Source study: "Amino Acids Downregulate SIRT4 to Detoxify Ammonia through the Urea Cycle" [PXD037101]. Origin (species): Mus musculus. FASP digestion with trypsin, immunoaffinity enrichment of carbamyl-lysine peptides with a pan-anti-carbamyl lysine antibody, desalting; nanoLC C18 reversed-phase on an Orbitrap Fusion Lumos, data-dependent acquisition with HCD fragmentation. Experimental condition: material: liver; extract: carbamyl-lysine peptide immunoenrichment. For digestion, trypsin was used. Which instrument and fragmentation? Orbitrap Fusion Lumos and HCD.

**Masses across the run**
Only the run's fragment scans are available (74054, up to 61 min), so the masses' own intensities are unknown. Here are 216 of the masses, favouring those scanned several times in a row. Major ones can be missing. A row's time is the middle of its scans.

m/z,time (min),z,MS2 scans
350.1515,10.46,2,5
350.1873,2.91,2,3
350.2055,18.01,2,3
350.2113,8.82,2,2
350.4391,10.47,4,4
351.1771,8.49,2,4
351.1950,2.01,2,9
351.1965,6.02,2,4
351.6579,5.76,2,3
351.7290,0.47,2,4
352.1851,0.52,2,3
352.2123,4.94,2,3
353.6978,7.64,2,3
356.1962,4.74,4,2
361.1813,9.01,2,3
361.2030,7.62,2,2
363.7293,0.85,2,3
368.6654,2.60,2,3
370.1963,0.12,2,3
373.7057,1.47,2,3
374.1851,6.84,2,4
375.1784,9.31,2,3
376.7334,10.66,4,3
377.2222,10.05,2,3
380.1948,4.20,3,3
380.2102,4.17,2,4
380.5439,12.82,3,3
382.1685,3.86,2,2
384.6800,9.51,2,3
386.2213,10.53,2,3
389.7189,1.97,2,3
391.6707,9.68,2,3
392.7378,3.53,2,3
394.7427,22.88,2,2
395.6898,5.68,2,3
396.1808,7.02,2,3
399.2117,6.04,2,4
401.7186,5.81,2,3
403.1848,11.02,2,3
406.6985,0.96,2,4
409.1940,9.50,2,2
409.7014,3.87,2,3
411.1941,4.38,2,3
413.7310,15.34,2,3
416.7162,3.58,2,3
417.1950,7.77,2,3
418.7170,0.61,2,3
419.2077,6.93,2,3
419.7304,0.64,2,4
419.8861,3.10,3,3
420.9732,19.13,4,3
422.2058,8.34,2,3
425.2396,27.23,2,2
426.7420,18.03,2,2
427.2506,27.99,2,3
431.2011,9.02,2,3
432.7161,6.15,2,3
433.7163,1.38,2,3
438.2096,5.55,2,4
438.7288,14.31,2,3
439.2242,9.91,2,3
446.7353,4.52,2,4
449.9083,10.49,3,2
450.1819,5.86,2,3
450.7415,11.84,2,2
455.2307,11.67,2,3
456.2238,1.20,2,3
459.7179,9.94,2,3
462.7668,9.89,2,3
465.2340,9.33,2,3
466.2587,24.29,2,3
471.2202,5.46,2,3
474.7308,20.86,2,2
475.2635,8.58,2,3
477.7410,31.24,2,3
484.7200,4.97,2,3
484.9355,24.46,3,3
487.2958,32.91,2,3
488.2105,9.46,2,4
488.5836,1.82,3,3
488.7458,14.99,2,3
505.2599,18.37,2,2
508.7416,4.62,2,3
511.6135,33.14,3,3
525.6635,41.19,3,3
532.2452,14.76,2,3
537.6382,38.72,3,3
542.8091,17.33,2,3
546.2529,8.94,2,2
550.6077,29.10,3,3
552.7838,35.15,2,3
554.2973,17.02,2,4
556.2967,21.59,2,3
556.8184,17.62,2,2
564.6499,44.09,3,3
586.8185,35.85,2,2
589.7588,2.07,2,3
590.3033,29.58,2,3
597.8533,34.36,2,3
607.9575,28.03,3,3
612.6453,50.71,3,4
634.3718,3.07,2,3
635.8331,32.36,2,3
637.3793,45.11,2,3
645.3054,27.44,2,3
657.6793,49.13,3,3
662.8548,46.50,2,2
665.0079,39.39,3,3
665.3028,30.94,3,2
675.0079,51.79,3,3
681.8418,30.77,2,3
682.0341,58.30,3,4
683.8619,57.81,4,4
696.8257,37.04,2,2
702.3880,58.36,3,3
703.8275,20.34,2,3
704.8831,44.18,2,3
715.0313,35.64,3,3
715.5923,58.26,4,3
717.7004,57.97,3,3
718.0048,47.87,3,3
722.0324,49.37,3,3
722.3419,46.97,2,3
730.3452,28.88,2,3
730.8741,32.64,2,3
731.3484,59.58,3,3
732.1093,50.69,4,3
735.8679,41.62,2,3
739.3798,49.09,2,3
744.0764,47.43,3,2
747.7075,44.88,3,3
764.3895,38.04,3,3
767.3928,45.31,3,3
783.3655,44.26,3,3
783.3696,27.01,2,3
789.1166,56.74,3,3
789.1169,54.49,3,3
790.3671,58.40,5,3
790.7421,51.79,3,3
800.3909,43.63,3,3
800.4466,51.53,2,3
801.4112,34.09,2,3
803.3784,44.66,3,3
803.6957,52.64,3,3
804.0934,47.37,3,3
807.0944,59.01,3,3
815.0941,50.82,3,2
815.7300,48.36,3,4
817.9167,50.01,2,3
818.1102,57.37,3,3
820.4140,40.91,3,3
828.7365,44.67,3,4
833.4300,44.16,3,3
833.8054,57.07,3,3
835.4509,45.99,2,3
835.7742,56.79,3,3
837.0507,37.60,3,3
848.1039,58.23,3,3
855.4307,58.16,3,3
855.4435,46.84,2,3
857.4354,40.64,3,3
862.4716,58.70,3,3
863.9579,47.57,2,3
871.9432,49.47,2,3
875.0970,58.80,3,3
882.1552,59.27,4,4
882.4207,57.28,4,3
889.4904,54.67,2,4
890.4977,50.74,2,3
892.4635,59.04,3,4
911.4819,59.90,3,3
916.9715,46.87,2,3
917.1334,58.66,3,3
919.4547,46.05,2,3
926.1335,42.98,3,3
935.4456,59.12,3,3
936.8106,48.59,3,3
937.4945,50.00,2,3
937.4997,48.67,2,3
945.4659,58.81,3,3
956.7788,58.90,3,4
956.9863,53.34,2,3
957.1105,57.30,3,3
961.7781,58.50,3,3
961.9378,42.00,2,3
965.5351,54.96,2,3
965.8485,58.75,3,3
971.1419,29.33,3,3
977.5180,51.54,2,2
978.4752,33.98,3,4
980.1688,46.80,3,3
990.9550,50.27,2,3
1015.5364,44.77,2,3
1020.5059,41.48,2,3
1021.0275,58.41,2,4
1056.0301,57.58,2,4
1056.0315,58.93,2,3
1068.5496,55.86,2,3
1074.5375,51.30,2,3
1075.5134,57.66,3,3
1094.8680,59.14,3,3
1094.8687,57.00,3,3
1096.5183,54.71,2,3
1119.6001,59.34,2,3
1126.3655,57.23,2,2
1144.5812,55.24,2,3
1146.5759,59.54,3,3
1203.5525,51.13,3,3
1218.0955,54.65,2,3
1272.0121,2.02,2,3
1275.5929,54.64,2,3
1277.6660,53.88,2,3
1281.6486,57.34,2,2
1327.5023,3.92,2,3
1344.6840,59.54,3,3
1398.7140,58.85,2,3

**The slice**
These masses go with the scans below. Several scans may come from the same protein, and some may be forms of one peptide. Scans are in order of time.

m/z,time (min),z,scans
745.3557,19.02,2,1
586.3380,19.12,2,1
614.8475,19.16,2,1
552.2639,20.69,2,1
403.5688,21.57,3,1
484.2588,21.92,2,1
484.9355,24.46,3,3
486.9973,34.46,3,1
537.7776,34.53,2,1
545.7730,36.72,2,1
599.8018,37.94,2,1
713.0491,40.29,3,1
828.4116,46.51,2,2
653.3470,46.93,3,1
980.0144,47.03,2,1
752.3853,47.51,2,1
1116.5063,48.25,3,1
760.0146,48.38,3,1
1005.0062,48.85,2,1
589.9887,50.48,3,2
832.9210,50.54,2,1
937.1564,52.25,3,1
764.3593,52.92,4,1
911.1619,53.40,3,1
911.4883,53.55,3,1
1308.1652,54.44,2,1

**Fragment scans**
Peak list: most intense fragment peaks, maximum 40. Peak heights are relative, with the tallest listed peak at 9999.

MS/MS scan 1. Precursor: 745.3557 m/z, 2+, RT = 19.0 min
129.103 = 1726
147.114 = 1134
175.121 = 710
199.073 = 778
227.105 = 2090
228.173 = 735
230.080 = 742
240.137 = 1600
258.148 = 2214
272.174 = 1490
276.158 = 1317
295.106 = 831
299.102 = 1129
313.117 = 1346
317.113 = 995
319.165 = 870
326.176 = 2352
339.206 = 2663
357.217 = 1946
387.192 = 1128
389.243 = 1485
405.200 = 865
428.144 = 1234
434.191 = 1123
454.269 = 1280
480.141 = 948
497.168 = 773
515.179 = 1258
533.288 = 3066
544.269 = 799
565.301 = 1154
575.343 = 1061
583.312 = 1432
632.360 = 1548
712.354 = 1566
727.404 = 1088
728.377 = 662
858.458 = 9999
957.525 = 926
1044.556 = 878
Annotated peaks:
147.11	y1 +K
276.16	y2 +E
405.20	y3 +E
533.29	y4 +K
632.36	y5 +V
858.46	y7 +PE
957.53	y8 +V
1044.56	y9 +S
129.10	y1-H2O
258.15	y2-H2O
387.19	y3-H2O
199.07	b2-H2O
313.12	b3-H2O
428.14	b4-H2O
515.18	b5-H2O
227.11	internal PE
228.17	internal VK
454.27	internal PEVK
583.31	internal PEVKE
712.35	internal PEVKEE
Match: ESNDSVPEVKEEK (99%)

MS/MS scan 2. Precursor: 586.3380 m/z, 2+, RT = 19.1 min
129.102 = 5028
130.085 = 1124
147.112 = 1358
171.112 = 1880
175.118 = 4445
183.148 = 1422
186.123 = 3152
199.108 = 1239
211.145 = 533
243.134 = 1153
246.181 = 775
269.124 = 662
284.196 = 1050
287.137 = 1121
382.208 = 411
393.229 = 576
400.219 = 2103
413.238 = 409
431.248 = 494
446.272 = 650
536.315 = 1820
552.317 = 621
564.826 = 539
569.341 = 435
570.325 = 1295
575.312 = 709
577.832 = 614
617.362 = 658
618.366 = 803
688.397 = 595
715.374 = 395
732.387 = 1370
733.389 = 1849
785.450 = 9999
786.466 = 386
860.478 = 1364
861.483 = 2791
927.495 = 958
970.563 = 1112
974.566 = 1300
Annotated peaks:
147.11	y1 +K
246.18	y2 +V
617.36	y7
732.39	y8 +D
860.48	y9 +K
199.11	b2 +TP
129.10	y1-H2O
130.09	y1-NH3
171.11	a2
284.20	a3
Match: TPIKDAATGAVK (99%)

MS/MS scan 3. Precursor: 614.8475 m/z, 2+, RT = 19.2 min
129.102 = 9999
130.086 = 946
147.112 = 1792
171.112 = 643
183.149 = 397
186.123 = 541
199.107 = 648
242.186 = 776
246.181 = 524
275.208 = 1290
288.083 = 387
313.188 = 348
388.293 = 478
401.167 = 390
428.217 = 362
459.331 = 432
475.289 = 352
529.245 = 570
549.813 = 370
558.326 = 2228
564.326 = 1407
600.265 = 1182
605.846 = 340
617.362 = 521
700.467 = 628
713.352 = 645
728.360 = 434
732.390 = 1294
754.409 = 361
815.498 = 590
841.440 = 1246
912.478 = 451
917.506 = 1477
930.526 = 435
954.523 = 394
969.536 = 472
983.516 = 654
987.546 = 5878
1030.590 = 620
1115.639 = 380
Relative to scan 2, the neutral mass is about 57.02 Da heavier. Recurring here: that scan's b2, y1, y2, y7 and y8. Moved by the same mass: that scan's y9 to 917.51.
Annotated peaks:
147.11	y1 +K
246.18	y2 +V
475.29	y5 +TGA
617.36	y7 +AA
732.39	y8 +D
917.51	y9 +K(cam)
1030.59	y10 +I
564.33	y11++ +P
199.11	b2 +TP
754.41	b7
912.48	b9 +TG
983.52	b10 +A
129.10	y1-H2O
130.09	y1-NH3
171.11	a2
605.85	prec-H2O++
Match: TPIK(cam)DAATGAVK (90%)

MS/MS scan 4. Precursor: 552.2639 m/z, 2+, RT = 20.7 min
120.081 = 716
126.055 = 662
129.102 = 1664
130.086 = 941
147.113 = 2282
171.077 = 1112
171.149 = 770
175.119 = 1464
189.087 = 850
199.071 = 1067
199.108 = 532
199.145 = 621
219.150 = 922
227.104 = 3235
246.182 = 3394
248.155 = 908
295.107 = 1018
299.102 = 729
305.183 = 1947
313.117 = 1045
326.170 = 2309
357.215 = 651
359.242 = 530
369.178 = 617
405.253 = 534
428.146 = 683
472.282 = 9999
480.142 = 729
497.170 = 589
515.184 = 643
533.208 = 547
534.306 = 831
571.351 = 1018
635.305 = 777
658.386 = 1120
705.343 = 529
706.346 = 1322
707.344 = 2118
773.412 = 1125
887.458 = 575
Compared with scan 1, the neutral mass is about 386.18 Da lighter. Shared peaks include that scan's y1. Shifted by that mass: scan 1's y5 to 246.18 (y2 here), y7 to 472.28 (y4 here), y8 to 571.35 (y5 here), y9 to 658.39 (y6 here).
Annotated peaks:
147.11	y1 +K
246.18	y2 +V
472.28	y4 +PE
571.35	y5 +V
658.39	y6 +S
773.41	y7 +D
887.46	y8 +N
129.10	y1-H2O
130.09	y1-NH3
357.22	y3-H2O
199.07	b2-H2O
313.12	b3-H2O
428.15	b4-H2O
515.18	b5-H2O
189.09	a2
199.11	internal PE-CO
227.10	internal PE
Match: ESNDSVPEVK (99%)

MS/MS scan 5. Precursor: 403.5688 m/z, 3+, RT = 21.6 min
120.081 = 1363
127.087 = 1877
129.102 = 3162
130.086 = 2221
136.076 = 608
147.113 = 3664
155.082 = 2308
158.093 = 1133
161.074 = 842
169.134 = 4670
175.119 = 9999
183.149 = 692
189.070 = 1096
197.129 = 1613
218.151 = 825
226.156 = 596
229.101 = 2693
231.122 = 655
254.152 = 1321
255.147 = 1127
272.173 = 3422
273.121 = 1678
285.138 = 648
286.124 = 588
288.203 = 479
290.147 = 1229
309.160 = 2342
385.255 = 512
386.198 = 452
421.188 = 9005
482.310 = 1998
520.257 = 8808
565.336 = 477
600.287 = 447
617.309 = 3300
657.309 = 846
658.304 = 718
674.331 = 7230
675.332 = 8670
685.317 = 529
Annotated peaks:
175.12	y1 +R
272.17	y2 +P
385.26	y3 +I
482.31	y4 +P
158.09	y1-NH3
255.15	y2-NH3
120.08	imm. F
Match: LKHFSNPIPR (90%)
Likely co-fragmented peptide: MGPVMDR (2+, m/z 403.19): b2 189.07, b3 286.12, y2 290.15, y3 421.19, y4 520.26, y5 617.31, y6 674.33

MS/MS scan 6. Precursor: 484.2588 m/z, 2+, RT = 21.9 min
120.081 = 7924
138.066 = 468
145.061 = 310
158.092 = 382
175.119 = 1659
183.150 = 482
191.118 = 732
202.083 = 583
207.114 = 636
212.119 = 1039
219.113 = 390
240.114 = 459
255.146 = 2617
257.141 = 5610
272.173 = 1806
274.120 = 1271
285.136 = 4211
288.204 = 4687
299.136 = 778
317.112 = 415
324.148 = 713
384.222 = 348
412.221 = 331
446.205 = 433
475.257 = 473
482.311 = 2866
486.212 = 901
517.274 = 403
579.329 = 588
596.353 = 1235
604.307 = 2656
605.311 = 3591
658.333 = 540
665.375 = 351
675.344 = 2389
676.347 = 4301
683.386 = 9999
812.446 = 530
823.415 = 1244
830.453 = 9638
Relative to scan 5, this peptide measures about 241.18 Da lighter. The peaks in common include that scan's y1, y2 and y4.
Annotated peaks:
175.12	y1 +R
272.17	y2 +P
482.31	y4 +PI
596.35	y5 +N
683.39	y6 +S
830.45	y7 +F
285.14	b2 +HF
486.21	b4 +SN
158.09	y1-NH3
255.15	y2-NH3
579.33	y5-NH3
665.38	y6-H2O
812.45	y7-H2O
257.14	a2
475.26	prec-H2O++
202.08	internal SN
299.14	internal SNP
412.22	internal SNPI
446.21	internal FSNP
120.08	imm. F
Match: HFSNPIPR (99%)

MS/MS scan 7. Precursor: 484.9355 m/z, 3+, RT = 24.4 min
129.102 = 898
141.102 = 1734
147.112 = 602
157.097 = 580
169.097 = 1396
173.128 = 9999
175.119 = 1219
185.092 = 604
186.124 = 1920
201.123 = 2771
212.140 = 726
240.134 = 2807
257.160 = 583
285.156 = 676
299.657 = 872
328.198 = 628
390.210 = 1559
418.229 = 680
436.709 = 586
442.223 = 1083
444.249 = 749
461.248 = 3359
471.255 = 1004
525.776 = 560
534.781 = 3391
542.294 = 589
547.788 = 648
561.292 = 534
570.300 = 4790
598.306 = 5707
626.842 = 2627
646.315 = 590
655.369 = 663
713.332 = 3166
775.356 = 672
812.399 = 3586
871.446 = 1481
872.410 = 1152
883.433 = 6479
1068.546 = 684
Annotated peaks:
175.12	y1 +R
390.21	y3 +TN
461.25	y4 +A
598.31	y5 +H
299.66	y5++
713.33	y6 +D
812.40	y7 +V
883.43	y8 +A
442.22	y8++
1068.55	y9 +K(cam)
534.78	y9++
570.30	y10++ +A
626.84	y11++ +I
418.23	y11+++
201.12	b2 +SL
525.78	y9-H2O++
561.29	y10-H2O++
173.13	a2
257.16	internal AK(cam)
328.20	internal AK(cam)A
471.26	internal K(cam)AVD
Match: SLIAK(cam)AVDHATNR (90%)

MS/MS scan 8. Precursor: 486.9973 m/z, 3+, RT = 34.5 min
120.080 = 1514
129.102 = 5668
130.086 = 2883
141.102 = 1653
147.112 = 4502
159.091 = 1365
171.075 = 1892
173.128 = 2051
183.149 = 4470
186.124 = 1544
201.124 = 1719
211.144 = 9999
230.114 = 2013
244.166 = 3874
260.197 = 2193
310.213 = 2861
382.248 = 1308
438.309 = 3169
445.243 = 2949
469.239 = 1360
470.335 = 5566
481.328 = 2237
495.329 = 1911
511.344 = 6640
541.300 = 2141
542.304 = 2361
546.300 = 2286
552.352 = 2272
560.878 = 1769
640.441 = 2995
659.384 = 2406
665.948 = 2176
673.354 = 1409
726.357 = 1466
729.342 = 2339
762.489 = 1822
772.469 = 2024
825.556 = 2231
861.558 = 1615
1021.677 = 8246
Annotated peaks:
147.11	y1 +K
260.20	y2 +I
470.34	y4 +PL
640.44	y6 +GI
825.56	y7 +K(cam)
1021.68	y9 +PV
511.34	y9++
560.88	y10++ +V
665.95	y12++ +PL
438.31	b4
495.33	b9++
129.10	y1-H2O
130.09	y1-NH3
211.14	b4-NH3++
481.33	prec-NH3+++
310.21	internal PLV
382.25	internal PVK(cam)
552.35	internal PVK(cam)GI
Match: KPLVPVK(cam)GIPLIK (75%); else something else (25%)

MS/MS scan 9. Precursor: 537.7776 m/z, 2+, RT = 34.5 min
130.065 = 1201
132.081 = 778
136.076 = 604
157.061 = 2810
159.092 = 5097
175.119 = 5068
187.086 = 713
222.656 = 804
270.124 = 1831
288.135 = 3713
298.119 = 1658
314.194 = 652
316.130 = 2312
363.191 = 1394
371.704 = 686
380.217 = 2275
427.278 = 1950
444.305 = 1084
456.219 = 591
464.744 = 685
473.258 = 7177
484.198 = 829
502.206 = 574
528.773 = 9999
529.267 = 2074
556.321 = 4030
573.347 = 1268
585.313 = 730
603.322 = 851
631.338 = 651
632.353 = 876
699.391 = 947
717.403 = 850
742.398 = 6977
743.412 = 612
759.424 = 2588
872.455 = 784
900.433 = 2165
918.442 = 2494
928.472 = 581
Annotated peaks:
175.12	y1 +R
444.31	y3 +LR
573.35	y4 +E
759.42	y5 +W
380.22	y5++
473.26	y6++ +W
316.13	b2 +EW
502.21	b3 +W
900.43	b6 +ELR
314.19	y2-NH3
427.28	y3-NH3
556.32	y4-NH3
742.40	y5-NH3
371.70	y5-NH3++
928.47	y6-NH3
464.74	y6-NH3++
298.12	b2-H2O
484.20	b3-H2O
288.14	a2
528.77	prec-H2O++
529.27	prec-NH3++
585.31	internal WELR
159.09	imm. W
Match: EWWELRR (95%)

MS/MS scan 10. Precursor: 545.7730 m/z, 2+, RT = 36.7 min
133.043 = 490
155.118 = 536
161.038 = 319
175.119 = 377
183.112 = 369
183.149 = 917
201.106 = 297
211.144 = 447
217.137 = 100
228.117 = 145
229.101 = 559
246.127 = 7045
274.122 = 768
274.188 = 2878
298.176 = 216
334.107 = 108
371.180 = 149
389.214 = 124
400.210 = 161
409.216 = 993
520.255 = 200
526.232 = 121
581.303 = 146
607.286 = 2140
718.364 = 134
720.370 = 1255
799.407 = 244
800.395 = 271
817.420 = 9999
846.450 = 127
Annotated peaks:
175.12	y1 +R
274.19	y2 +V
389.21	y3 +D
520.26	y4 +M
607.29	y5 +S
720.37	y6 +L
817.42	y7 +P
409.22	y7++
274.12	b2 +C(cam)L
799.41	y7-H2O
800.40	y7-NH3
400.21	y7-H2O++
133.04	a1
246.13	a2
183.15	internal LP-CO
211.14	internal LP
298.18	internal PLS
334.11	internal SMD
Match: C(cam)LPLSMDVR (99%)

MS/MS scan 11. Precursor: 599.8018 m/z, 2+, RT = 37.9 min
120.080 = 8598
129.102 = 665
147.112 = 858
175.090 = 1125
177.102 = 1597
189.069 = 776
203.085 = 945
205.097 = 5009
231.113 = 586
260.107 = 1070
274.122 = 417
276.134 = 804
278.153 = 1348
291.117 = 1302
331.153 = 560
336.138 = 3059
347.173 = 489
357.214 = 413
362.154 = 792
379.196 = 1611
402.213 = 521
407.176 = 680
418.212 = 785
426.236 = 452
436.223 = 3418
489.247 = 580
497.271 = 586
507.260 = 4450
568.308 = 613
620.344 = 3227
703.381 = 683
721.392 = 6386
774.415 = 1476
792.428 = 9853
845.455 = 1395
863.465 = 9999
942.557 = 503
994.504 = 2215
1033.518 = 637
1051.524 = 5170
Annotated peaks:
147.11	y1 +K
278.15	y2 +M
436.22	y4 +GT
507.26	y5 +A
620.34	y6 +L
721.39	y7 +T
792.43	y8 +A
863.47	y9 +A
994.50	y10 +M
1051.52	y11 +G
205.10	b2 +FG
336.14	b3 +M
407.18	b4 +A
129.10	y1-H2O
418.21	y4-H2O
489.25	y5-H2O
703.38	y7-H2O
774.42	y8-H2O
845.46	y9-H2O
1033.52	y11-H2O
177.10	a2
175.09	internal MA-CO
189.07	internal GM
203.09	internal MA
260.11	internal GMA
274.12	internal MAA
357.21	internal AATL
120.08	imm. F
Match: FGMAATLAGTMK (99%)

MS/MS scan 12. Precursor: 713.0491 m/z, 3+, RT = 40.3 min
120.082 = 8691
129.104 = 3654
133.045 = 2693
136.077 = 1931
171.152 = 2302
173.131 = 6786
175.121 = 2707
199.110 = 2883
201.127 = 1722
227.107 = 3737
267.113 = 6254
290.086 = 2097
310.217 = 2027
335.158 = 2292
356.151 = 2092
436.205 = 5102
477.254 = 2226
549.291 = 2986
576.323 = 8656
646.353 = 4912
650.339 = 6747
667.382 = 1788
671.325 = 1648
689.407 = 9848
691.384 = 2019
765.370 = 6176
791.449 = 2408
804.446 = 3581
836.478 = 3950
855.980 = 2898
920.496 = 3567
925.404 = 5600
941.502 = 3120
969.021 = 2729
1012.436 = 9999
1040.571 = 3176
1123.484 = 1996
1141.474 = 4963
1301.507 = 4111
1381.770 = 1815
Annotated peaks:
667.38	y5
804.45	y6 +H
941.50	y7 +H
1040.57	y8 +V
1381.77	y11 +DLI
691.38	y11++
791.45	y13++ +TV
855.98	y14++ +E
920.50	y15++ +E
969.02	y16++ +P
646.35	y16+++
201.13	b2 +SL
129.10	y1-H2O
173.13	a2
356.15	internal PEE
120.08	imm. F
Match: SLPEETVDLIVHHTSFK(cam)K (35%); else something else (65%)

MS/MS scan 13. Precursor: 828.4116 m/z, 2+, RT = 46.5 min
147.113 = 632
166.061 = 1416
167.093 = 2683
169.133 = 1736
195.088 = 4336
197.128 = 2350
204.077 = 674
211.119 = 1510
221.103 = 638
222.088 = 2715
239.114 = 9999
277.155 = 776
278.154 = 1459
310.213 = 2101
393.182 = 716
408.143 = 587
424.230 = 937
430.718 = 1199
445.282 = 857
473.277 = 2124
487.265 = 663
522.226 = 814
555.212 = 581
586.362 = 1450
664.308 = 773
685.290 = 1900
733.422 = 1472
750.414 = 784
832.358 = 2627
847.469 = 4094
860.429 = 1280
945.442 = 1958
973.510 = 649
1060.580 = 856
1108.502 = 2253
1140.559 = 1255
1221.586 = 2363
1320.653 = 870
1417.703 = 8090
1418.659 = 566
Annotated peaks:
147.11	y1 +K
278.15	y2 +M
393.18	y3 +D
522.23	y4 +E
685.29	y5 +Y
832.36	y6 +F
945.44	y7 +L
1108.50	y8 +Y
1221.59	y9 +L
1320.65	y10 +V
1417.70	y11 +P
239.11	b2 +TH
221.10	b2-H2O
211.12	a2
169.13	internal PV-CO
197.13	internal PV
277.16	internal LY
310.21	internal PVL
408.14	internal YED
473.28	internal PVLY
555.21	internal FYED
586.36	internal PVLYL
Match: THPVLYLFYEDMK (99%)

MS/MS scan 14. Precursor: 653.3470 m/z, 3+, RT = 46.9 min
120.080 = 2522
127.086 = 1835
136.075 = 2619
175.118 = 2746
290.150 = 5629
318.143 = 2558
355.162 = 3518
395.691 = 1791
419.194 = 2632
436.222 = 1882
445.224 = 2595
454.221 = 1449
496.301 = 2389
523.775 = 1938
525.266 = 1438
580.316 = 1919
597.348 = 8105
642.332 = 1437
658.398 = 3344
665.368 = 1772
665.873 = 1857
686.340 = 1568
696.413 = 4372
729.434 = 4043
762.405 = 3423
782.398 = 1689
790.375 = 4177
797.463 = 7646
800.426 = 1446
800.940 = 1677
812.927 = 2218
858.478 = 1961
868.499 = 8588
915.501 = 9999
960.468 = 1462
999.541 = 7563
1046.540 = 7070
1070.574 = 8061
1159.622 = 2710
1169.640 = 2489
Annotated peaks:
175.12	y1 +R
658.40	y5
729.43	y6 +A
858.48	y7 +E
915.50	y8 +G
1046.54	y9 +M
523.78	y9++
1159.62	y10 +L
580.32	y10++
665.37	y12++ +GL
120.08	imm. F
665.87	y12++ 13C
Match: NPFGNVGLLMGEAGK(cam)QLR (70%); else something else (30%)

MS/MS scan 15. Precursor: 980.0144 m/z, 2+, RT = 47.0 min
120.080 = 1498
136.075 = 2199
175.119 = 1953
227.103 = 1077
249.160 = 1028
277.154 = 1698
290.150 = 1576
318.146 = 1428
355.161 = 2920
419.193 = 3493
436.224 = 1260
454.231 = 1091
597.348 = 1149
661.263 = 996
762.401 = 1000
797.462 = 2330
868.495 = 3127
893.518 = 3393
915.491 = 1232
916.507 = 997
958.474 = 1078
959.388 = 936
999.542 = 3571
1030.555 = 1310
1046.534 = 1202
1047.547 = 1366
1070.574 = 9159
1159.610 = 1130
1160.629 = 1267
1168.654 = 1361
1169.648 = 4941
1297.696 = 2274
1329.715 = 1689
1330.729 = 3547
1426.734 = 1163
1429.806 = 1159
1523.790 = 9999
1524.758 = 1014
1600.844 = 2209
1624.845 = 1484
Annotated peaks:
175.12	y1 +R
1047.55	y9
1160.63	y10 +L
1330.73	y12 +GL
1429.81	y13 +V
1600.84	y15 +GN
120.08	imm. F
Match: NPFGNVGLLM(ox)GEAGK(ac)QLR (25%); else something else (75%)

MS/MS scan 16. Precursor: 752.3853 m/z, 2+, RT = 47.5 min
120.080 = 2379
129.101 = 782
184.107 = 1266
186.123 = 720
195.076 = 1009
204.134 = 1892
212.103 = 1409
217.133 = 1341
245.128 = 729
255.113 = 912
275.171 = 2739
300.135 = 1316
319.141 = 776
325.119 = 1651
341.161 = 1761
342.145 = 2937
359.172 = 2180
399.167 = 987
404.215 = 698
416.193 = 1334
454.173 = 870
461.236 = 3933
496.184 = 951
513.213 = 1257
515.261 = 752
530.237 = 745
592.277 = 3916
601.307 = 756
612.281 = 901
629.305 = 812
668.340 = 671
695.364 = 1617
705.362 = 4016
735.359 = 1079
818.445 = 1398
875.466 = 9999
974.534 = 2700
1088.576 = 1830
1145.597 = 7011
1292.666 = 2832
Annotated peaks:
204.13	y2 +GK
275.17	y3 +A
404.22	y4 +E
461.24	y5 +G
592.28	y6 +M
705.36	y7 +L
818.45	y8 +L
875.47	y9 +G
974.53	y10 +V
1088.58	y11 +N
1145.60	y12 +G
1292.67	y13 +F
695.36	y14++ +P
212.10	b2 +NP
359.17	b3 +F
416.19	b4 +G
530.24	b5 +N
629.31	b6 +V
129.10	y1-H2O
186.12	y2-H2O
195.08	b2-NH3
341.16	b3-H2O
342.15	b3-NH3
399.17	b4-NH3
513.21	b5-NH3
612.28	b6-NH3
184.11	a2
601.31	a6
217.13	internal PF-CO
245.13	internal PF
319.14	internal FGN
515.26	internal PFGNV
120.08	imm. F
Match: NPFGNVGLLMGEAGK (99%)

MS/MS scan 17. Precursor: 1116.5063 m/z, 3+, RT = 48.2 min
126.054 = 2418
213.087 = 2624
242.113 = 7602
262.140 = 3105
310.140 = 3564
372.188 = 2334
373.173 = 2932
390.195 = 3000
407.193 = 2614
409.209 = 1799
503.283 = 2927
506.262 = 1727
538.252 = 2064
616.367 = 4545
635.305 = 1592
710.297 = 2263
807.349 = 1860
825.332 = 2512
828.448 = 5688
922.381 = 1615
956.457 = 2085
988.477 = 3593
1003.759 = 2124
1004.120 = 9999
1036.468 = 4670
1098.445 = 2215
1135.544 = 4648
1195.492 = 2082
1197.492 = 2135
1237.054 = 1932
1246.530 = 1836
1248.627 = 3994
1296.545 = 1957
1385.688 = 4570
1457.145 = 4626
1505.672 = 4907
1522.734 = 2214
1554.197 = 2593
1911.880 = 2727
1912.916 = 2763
Annotated peaks:
262.14	y2 +DK
390.20	y3 +Q
503.28	y4 +L
616.37	y5 +L
828.45	y7 +PD
988.48	y8 +C(cam)
1135.54	y9 +F
1248.63	y10 +L
1385.69	y11 +H
1522.73	y12 +H
956.46	y15++ +PEY
242.11	b2 +(ac)-AQ
372.19	y3-H2O
373.17	y3-NH3
213.09	internal PD
310.14	internal PPD
407.19	internal PPPD
409.21	internal PPDV
506.26	internal PPPDV
538.25	internal PPDVE
635.31	internal PPPDVE
Match: (ac)-AQPPPDVEGDDC(cam)LPEYHHLFC(cam)PDLLQDK (90%)

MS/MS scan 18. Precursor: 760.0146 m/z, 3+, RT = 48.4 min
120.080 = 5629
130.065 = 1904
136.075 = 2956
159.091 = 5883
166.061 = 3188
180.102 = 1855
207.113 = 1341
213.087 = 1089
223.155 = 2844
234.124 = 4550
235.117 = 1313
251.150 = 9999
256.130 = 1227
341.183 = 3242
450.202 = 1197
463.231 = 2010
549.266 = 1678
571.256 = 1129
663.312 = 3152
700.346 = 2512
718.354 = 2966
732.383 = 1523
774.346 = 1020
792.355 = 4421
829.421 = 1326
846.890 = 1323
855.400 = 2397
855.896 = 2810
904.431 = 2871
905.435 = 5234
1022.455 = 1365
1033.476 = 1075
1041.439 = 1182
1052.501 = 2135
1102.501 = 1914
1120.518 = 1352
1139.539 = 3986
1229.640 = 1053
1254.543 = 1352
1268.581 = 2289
Annotated peaks:
251.15	b2 +LH
463.23	b4 +PD
718.35	b7 +PGT
904.43	b8 +W
1033.48	b9 +E
1120.52	b10 +S
700.35	b7-H2O
1102.50	b10-H2O
223.16	a2
213.09	internal PD
256.13	internal PGT
571.26	internal PGTWE
120.08	imm. F
159.09	imm. W
905.44	b8 13C
Match: LHPDPGTWESFLENFMDGKG as its M+1 isotope (90%)

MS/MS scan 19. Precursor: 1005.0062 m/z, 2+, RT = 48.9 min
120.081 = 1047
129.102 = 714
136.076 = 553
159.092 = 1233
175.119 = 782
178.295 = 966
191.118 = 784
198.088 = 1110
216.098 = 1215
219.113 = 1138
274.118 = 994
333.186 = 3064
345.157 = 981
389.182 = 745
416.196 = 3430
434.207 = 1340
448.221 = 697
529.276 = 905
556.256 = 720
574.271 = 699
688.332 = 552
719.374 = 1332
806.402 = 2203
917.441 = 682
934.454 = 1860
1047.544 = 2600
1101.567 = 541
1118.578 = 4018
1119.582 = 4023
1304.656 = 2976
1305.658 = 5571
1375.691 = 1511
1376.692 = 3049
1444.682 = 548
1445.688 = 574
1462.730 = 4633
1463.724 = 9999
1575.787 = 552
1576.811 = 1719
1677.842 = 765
Annotated peaks:
175.12	y1 +R
333.19	y3 +AS
448.22	y4 +D
719.37	y7 +GTL
806.40	y8 +S
934.45	y9 +Q
1047.54	y10 +L
1118.58	y11 +A
1304.66	y12 +W
1375.69	y13 +A
1462.73	y14 +S
1575.79	y15 +I
219.11	b2 +AF
434.21	b4 +NT
917.44	y9-NH3
1101.57	y11-NH3
1445.69	y14-NH3
416.20	b4-H2O
529.28	b5-H2O
688.33	b7-NH3
191.12	a2
198.09	internal NT-H2O
216.10	internal NT
345.16	internal SAW
120.08	imm. F
159.09	imm. W
1119.58	y11 13C
Match: AFNTISAWALQSGTLDASR (99%)

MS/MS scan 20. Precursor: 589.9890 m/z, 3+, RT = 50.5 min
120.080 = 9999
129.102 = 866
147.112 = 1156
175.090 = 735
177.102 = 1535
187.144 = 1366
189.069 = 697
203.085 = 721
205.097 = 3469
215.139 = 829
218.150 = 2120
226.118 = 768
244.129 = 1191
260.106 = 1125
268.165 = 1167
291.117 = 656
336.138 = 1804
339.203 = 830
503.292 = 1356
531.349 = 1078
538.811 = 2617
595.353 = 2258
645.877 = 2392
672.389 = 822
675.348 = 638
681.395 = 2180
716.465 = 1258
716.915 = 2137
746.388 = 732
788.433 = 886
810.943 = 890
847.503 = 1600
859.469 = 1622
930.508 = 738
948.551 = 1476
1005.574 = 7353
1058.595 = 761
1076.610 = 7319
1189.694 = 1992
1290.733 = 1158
Relative to scan 11, the neutral mass is about 569.36 Da heavier. Shared peaks include scan 11's b2, b3 and y1. Shifted by that mass: scan 11's y2 to 847.50 (y7 here), y4 to 1005.57 (y9 here), y5 to 1076.61 (y10 here), y6 to 1189.69 (y11 here), y7 to 1290.73 (y12 here).
Annotated peaks:
147.11	y1 +K
218.15	y2 +A
531.35	y5 +SLI
716.47	y6 +K(cam)
847.50	y7 +M
948.55	y8 +T
1005.57	y9 +G
503.29	y9++
1076.61	y10 +A
538.81	y10++
1189.69	y11 +L
595.35	y11++
1290.73	y12 +T
645.88	y12++
681.40	y13++ +A
716.92	y14++ +A
810.94	y16++ +GM
205.10	b2 +FG
336.14	b3 +M
129.10	y1-H2O
1058.60	y10-H2O
672.39	y13-H2O++
177.10	a2
175.09	internal MA-CO
187.14	internal TL-CO
189.07	internal GM
203.09	internal MA
215.14	internal TL
226.12	internal AAT-H2O
244.13	internal AAT
260.11	internal GMA
120.08	imm. F
Match: FGMAATLAGTMK(cam)SLIAK (90%)

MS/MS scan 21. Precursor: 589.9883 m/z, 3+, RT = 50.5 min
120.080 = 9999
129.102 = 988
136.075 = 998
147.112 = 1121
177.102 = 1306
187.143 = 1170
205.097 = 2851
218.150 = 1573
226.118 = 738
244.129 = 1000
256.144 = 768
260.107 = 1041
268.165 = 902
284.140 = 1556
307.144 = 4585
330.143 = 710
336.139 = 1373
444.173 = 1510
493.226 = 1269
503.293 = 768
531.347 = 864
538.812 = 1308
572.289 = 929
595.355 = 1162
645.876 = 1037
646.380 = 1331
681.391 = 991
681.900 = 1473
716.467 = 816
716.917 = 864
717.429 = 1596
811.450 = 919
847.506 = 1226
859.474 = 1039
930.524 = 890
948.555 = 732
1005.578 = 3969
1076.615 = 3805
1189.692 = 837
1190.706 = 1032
Same precursor as scan 20 and at about the same time. Shared peaks include that scan's y9++, y10, y10++, y11, y11++, y12++, y13++ and y14++.
Annotated peaks:
147.11	y1 +K
218.15	y2 +A
531.35	y5 +SLI
716.47	y6 +K(cam)
847.51	y7 +M
948.56	y8 +T
1005.58	y9 +G
503.29	y9++
1076.62	y10 +A
538.81	y10++
1189.69	y11 +L
595.36	y11++
645.88	y12++ +T
681.39	y13++ +A
716.92	y14++ +A
205.10	b2 +FG
336.14	b3 +M
129.10	y1-H2O
177.10	a2
226.12	internal AAT-H2O
244.13	internal AAT
260.11	internal GMA
120.08	imm. F
646.38	y12++ 13C
1190.71	y11 13C
Match: FGMAATLAGTMK(cam)SLIAK (90%)

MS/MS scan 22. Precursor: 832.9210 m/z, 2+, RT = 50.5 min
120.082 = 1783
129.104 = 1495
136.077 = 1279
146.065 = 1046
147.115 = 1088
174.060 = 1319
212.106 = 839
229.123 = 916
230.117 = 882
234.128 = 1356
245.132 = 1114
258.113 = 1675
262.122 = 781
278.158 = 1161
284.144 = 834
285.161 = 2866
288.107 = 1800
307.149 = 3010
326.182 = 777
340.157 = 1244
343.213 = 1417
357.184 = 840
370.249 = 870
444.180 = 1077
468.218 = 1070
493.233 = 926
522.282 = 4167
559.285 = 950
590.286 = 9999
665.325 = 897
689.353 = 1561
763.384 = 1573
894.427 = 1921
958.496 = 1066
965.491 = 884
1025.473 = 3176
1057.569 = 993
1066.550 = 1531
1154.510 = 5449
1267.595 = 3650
Annotated peaks:
147.12	y1 +K
307.15	y2 +C(cam)
493.23	y3 +W
590.29	y4 +P
689.35	y5 +V
965.49	y7 +YL
1066.55	y8 +T
258.11	b2 +QE
357.18	b3 +V
129.10	y1-H2O
340.16	b3-NH3
468.22	b4-H2O
958.50	b8-H2O
1057.57	b9-H2O
230.12	a2
136.08	imm. Y
Match: QEVEITYLVPWC(cam)K (99%)

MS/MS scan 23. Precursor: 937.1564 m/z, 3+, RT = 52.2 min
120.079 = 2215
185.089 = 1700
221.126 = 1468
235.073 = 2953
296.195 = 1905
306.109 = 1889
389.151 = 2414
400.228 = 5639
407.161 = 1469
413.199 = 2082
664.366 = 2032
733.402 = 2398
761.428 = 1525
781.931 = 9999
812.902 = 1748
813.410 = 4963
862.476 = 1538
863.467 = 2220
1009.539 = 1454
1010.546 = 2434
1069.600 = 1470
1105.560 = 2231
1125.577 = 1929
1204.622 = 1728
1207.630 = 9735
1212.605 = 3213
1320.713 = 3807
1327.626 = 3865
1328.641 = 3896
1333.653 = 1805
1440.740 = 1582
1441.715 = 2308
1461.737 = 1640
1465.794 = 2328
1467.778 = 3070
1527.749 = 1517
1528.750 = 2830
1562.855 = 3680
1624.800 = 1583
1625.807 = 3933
Annotated peaks:
1069.60	y9
1465.79	y13
733.40	y13++
1562.86	y14 +P
781.93	y14++
1105.56	y20++
1441.72	b13
120.08	imm. F
Match: IPFLEFSC(cam)PGVPPGLETLK(cam)ETPAPR (35%); else something else (65%)

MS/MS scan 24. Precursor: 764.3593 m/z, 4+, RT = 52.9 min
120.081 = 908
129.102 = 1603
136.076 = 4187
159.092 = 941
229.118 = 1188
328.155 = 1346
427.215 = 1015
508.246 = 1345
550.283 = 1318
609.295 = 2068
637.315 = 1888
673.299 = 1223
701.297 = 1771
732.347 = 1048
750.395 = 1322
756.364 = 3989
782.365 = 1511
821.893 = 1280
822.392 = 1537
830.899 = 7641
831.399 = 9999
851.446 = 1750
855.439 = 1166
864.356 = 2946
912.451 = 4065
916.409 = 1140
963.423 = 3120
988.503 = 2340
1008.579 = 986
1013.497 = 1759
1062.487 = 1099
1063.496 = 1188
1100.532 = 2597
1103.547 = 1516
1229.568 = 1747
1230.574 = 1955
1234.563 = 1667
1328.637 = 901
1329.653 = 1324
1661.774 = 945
Annotated peaks:
550.28	y4
637.32	y5 +S
750.40	y6 +I
851.45	y7 +T
988.50	y8 +H
1103.55	y9 +D
1234.56	y10 +M
782.37	y13++ +TEV
830.90	y14++ +P
916.41	b8
821.89	y14-H2O++
822.39	y14-NH3++
120.08	imm. F
136.08	imm. Y
831.40	y14++ 13C
Match: MKENPMANYTTIPTEVMDHTISPFMR (90%)

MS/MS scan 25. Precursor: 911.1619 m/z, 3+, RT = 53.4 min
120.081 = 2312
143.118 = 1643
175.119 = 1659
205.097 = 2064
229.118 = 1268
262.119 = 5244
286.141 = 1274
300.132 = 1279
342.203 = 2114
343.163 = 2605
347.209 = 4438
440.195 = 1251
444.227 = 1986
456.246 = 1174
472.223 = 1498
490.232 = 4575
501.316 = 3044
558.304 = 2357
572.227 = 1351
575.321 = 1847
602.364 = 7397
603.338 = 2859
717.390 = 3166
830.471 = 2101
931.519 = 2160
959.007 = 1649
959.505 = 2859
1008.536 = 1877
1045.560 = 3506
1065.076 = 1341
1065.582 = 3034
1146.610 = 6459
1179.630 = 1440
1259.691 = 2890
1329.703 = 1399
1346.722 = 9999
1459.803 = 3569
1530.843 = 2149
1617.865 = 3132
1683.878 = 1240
Annotated peaks:
175.12	y1 +R
501.32	y4 +PTK
602.36	y5 +T
717.39	y6 +D
830.47	y7 +L
931.52	y8 +T
1045.56	y9 +N
1146.61	y10 +T
1259.69	y11 +L
1346.72	y12 +S
1459.80	y13 +I
1530.84	y14 +A
1617.87	y15 +S
959.01	y18++ +NNA
1008.54	y19++ +V
1065.08	y20++ +L
205.10	b2 +FG
262.12	b3 +G
490.23	b5 +ID
1329.70	y12-NH3
472.22	b5-H2O
229.12	internal ID
286.14	internal GID
300.13	internal NNA
342.20	internal IDI
343.16	internal GGID
120.08	imm. F
959.51	y18++ 13C
1065.58	y20++ 13C
Match: FGGIDILVNNASAISLTNTLDTPTKR (99%)

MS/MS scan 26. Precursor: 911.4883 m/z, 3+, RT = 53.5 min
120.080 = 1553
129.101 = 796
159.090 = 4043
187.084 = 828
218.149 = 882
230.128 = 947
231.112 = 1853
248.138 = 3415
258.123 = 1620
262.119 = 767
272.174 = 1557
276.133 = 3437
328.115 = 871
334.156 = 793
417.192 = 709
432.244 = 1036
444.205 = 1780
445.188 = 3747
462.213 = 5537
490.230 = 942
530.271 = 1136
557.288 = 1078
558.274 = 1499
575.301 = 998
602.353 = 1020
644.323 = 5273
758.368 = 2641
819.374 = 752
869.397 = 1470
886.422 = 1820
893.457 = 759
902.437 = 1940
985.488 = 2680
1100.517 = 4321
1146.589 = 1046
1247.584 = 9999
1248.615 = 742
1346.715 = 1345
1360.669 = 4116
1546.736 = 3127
Annotated peaks:
602.35	y5
1146.59	y10
1346.72	y12 +SL
262.12	b3 +FGG
490.23	b5 +ID
893.46	y17-H2O++
187.08	b2-H2O
120.08	imm. F
Match: FGGIDILVNN(deam)ASAISLTNTLDTPTKR (25%); else FGGIDILVN(deam)NASAISLTNTLDTPTKR (25%); else something else (50%)

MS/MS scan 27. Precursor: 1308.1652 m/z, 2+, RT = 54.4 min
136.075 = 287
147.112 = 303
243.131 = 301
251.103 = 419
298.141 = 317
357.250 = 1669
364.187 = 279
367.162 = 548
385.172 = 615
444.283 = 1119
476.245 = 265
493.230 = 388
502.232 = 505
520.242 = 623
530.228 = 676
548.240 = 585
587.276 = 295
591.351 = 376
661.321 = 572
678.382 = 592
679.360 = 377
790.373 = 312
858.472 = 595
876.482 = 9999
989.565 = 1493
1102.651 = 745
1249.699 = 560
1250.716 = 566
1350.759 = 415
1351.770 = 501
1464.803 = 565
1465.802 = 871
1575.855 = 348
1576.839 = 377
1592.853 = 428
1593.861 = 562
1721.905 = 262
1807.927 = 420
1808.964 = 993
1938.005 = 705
Annotated peaks:
147.11	y1 +K
357.25	y3 +PL
444.28	y4 +S
591.35	y5 +F
678.38	y6 +S
876.48	y8 +PT
989.57	y9 +I
1102.65	y10 +L
1249.70	y11 +F
1350.76	y12 +T
1464.80	y13 +N
1592.85	y14 +Q
1807.93	y16 +SQ
858.47	y8-H2O
1575.86	y14-NH3
298.14	b3-H2O
385.17	b4-H2O
548.24	b5-H2O
661.32	b6-H2O
790.37	b7-H2O
251.10	internal SY
364.19	internal SYL
493.23	internal SYLE
520.24	internal PTSFS
136.08	imm. Y
1351.77	y12 13C
1465.80	y13 13C
1593.86	y14 13C
Match: ESVSYLESQQNTFLIPTSFSPLK (99%)

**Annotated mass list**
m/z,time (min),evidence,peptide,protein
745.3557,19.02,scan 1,ESNDSVPEVKEEK,Hsdl2
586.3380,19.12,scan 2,TPIKDAATGAVK,Acadvl
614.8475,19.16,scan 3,TPIK(cam)DAATGAVK,Acadvl
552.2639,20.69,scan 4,ESNDSVPEVK,Hsdl2
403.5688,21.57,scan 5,LKHFSNPIPR,Decr2
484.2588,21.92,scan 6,HFSNPIPR,Decr2
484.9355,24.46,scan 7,SLIAK(cam)AVDHATNR,Acadvl
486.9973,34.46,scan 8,KPLVPVK(cam)GIPLIK (uncertain),"Sult1a1, if the peptide is right"
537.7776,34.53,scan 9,EWWELRR,Sult1a1
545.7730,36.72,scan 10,C(cam)LPLSMDVR,Decr2
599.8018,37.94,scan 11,FGMAATLAGTMK,Acadvl
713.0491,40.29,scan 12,SLPEETVDLIVHHTSFK(cam)K (only a guess),"Sult1a1, if the peptide is right"
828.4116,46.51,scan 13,THPVLYLFYEDMK,Sult1a1
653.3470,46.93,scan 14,NPFGNVGLLMGEAGK(cam)QLR (uncertain),"Acadvl, if the peptide is right"
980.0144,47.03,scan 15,NPFGNVGLLM(ox)GEAGK(ac)QLR (only a guess),"Acadvl, if the peptide is right"
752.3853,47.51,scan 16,NPFGNVGLLMGEAGK,Acadvl
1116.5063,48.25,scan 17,(ac)-AQPPPDVEGDDC(cam)LPEYHHLFC(cam)PDLLQDK,Decr2
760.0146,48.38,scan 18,LHPDPGTWESFLENFMDGKG as its M+1 isotope,a variant or close relative of Sult1a1
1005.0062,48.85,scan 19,AFNTISAWALQSGTLDASR,Steap4
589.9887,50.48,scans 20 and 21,FGMAATLAGTMK(cam)SLIAK,Acadvl
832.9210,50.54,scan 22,QEVEITYLVPWC(cam)K,Nipsnap3b
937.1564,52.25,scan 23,IPFLEFSC(cam)PGVPPGLETLK(cam)ETPAPR (only a guess),"Sult1a1, if the peptide is right"
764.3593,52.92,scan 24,MKENPMANYTTIPTEVMDHTISPFMR,a variant or close relative of Sult1a1
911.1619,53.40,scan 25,FGGIDILVNNASAISLTNTLDTPTKR,Hsdl2
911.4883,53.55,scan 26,FGGIDILVNN(deam)ASAISLTNTLDTPTKR (only a guess),"Hsdl2, if the peptide is right"
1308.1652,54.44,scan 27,ESVSYLESQQNTFLIPTSFSPLK,Nipsnap3b

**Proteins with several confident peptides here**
- Scans 1, 4 and 25: 3 peptides of Hydroxysteroid dehydrogenase-like protein 2 (Hsdl2, Q2TPA8). These scans cover residues 92-117 and 286-298 of its 490 residues. Scan 26 may belong here too.
- Scans 2, 3, 7, 11, 16, 20 and 21: 5 peptides of Very long-chain specific acyl-CoA dehydrogenase, mitochondrial (Acadvl, P50544). These scans cover residues 266-277, 343-367 and 494-508 of its 656 residues. Scans 14 and 15 may belong here too.
- Scans 5, 6, 10 and 17: 4 peptides of Peroxisomal 2,4-dienoyl-CoA reductase [(3E)-enoyl-CoA-producing] (Decr2, Q9WV68). These scans cover residues 2-29, 80-88 and 229-238 of its 292 residues.
- Scans 9, 13, 18 and 24: 4 peptides of Sulfotransferase 1A1 (Sult1a1, P52840) or of its close relatives. Scans 8, 12 and 23 may belong here too.
- Scans 22 and 27: 2 peptides of Protein NipSnap homolog 3B (Nipsnap3b, Q9CQE1). These scans cover residues 124-136 and 225-247 of its 247 residues.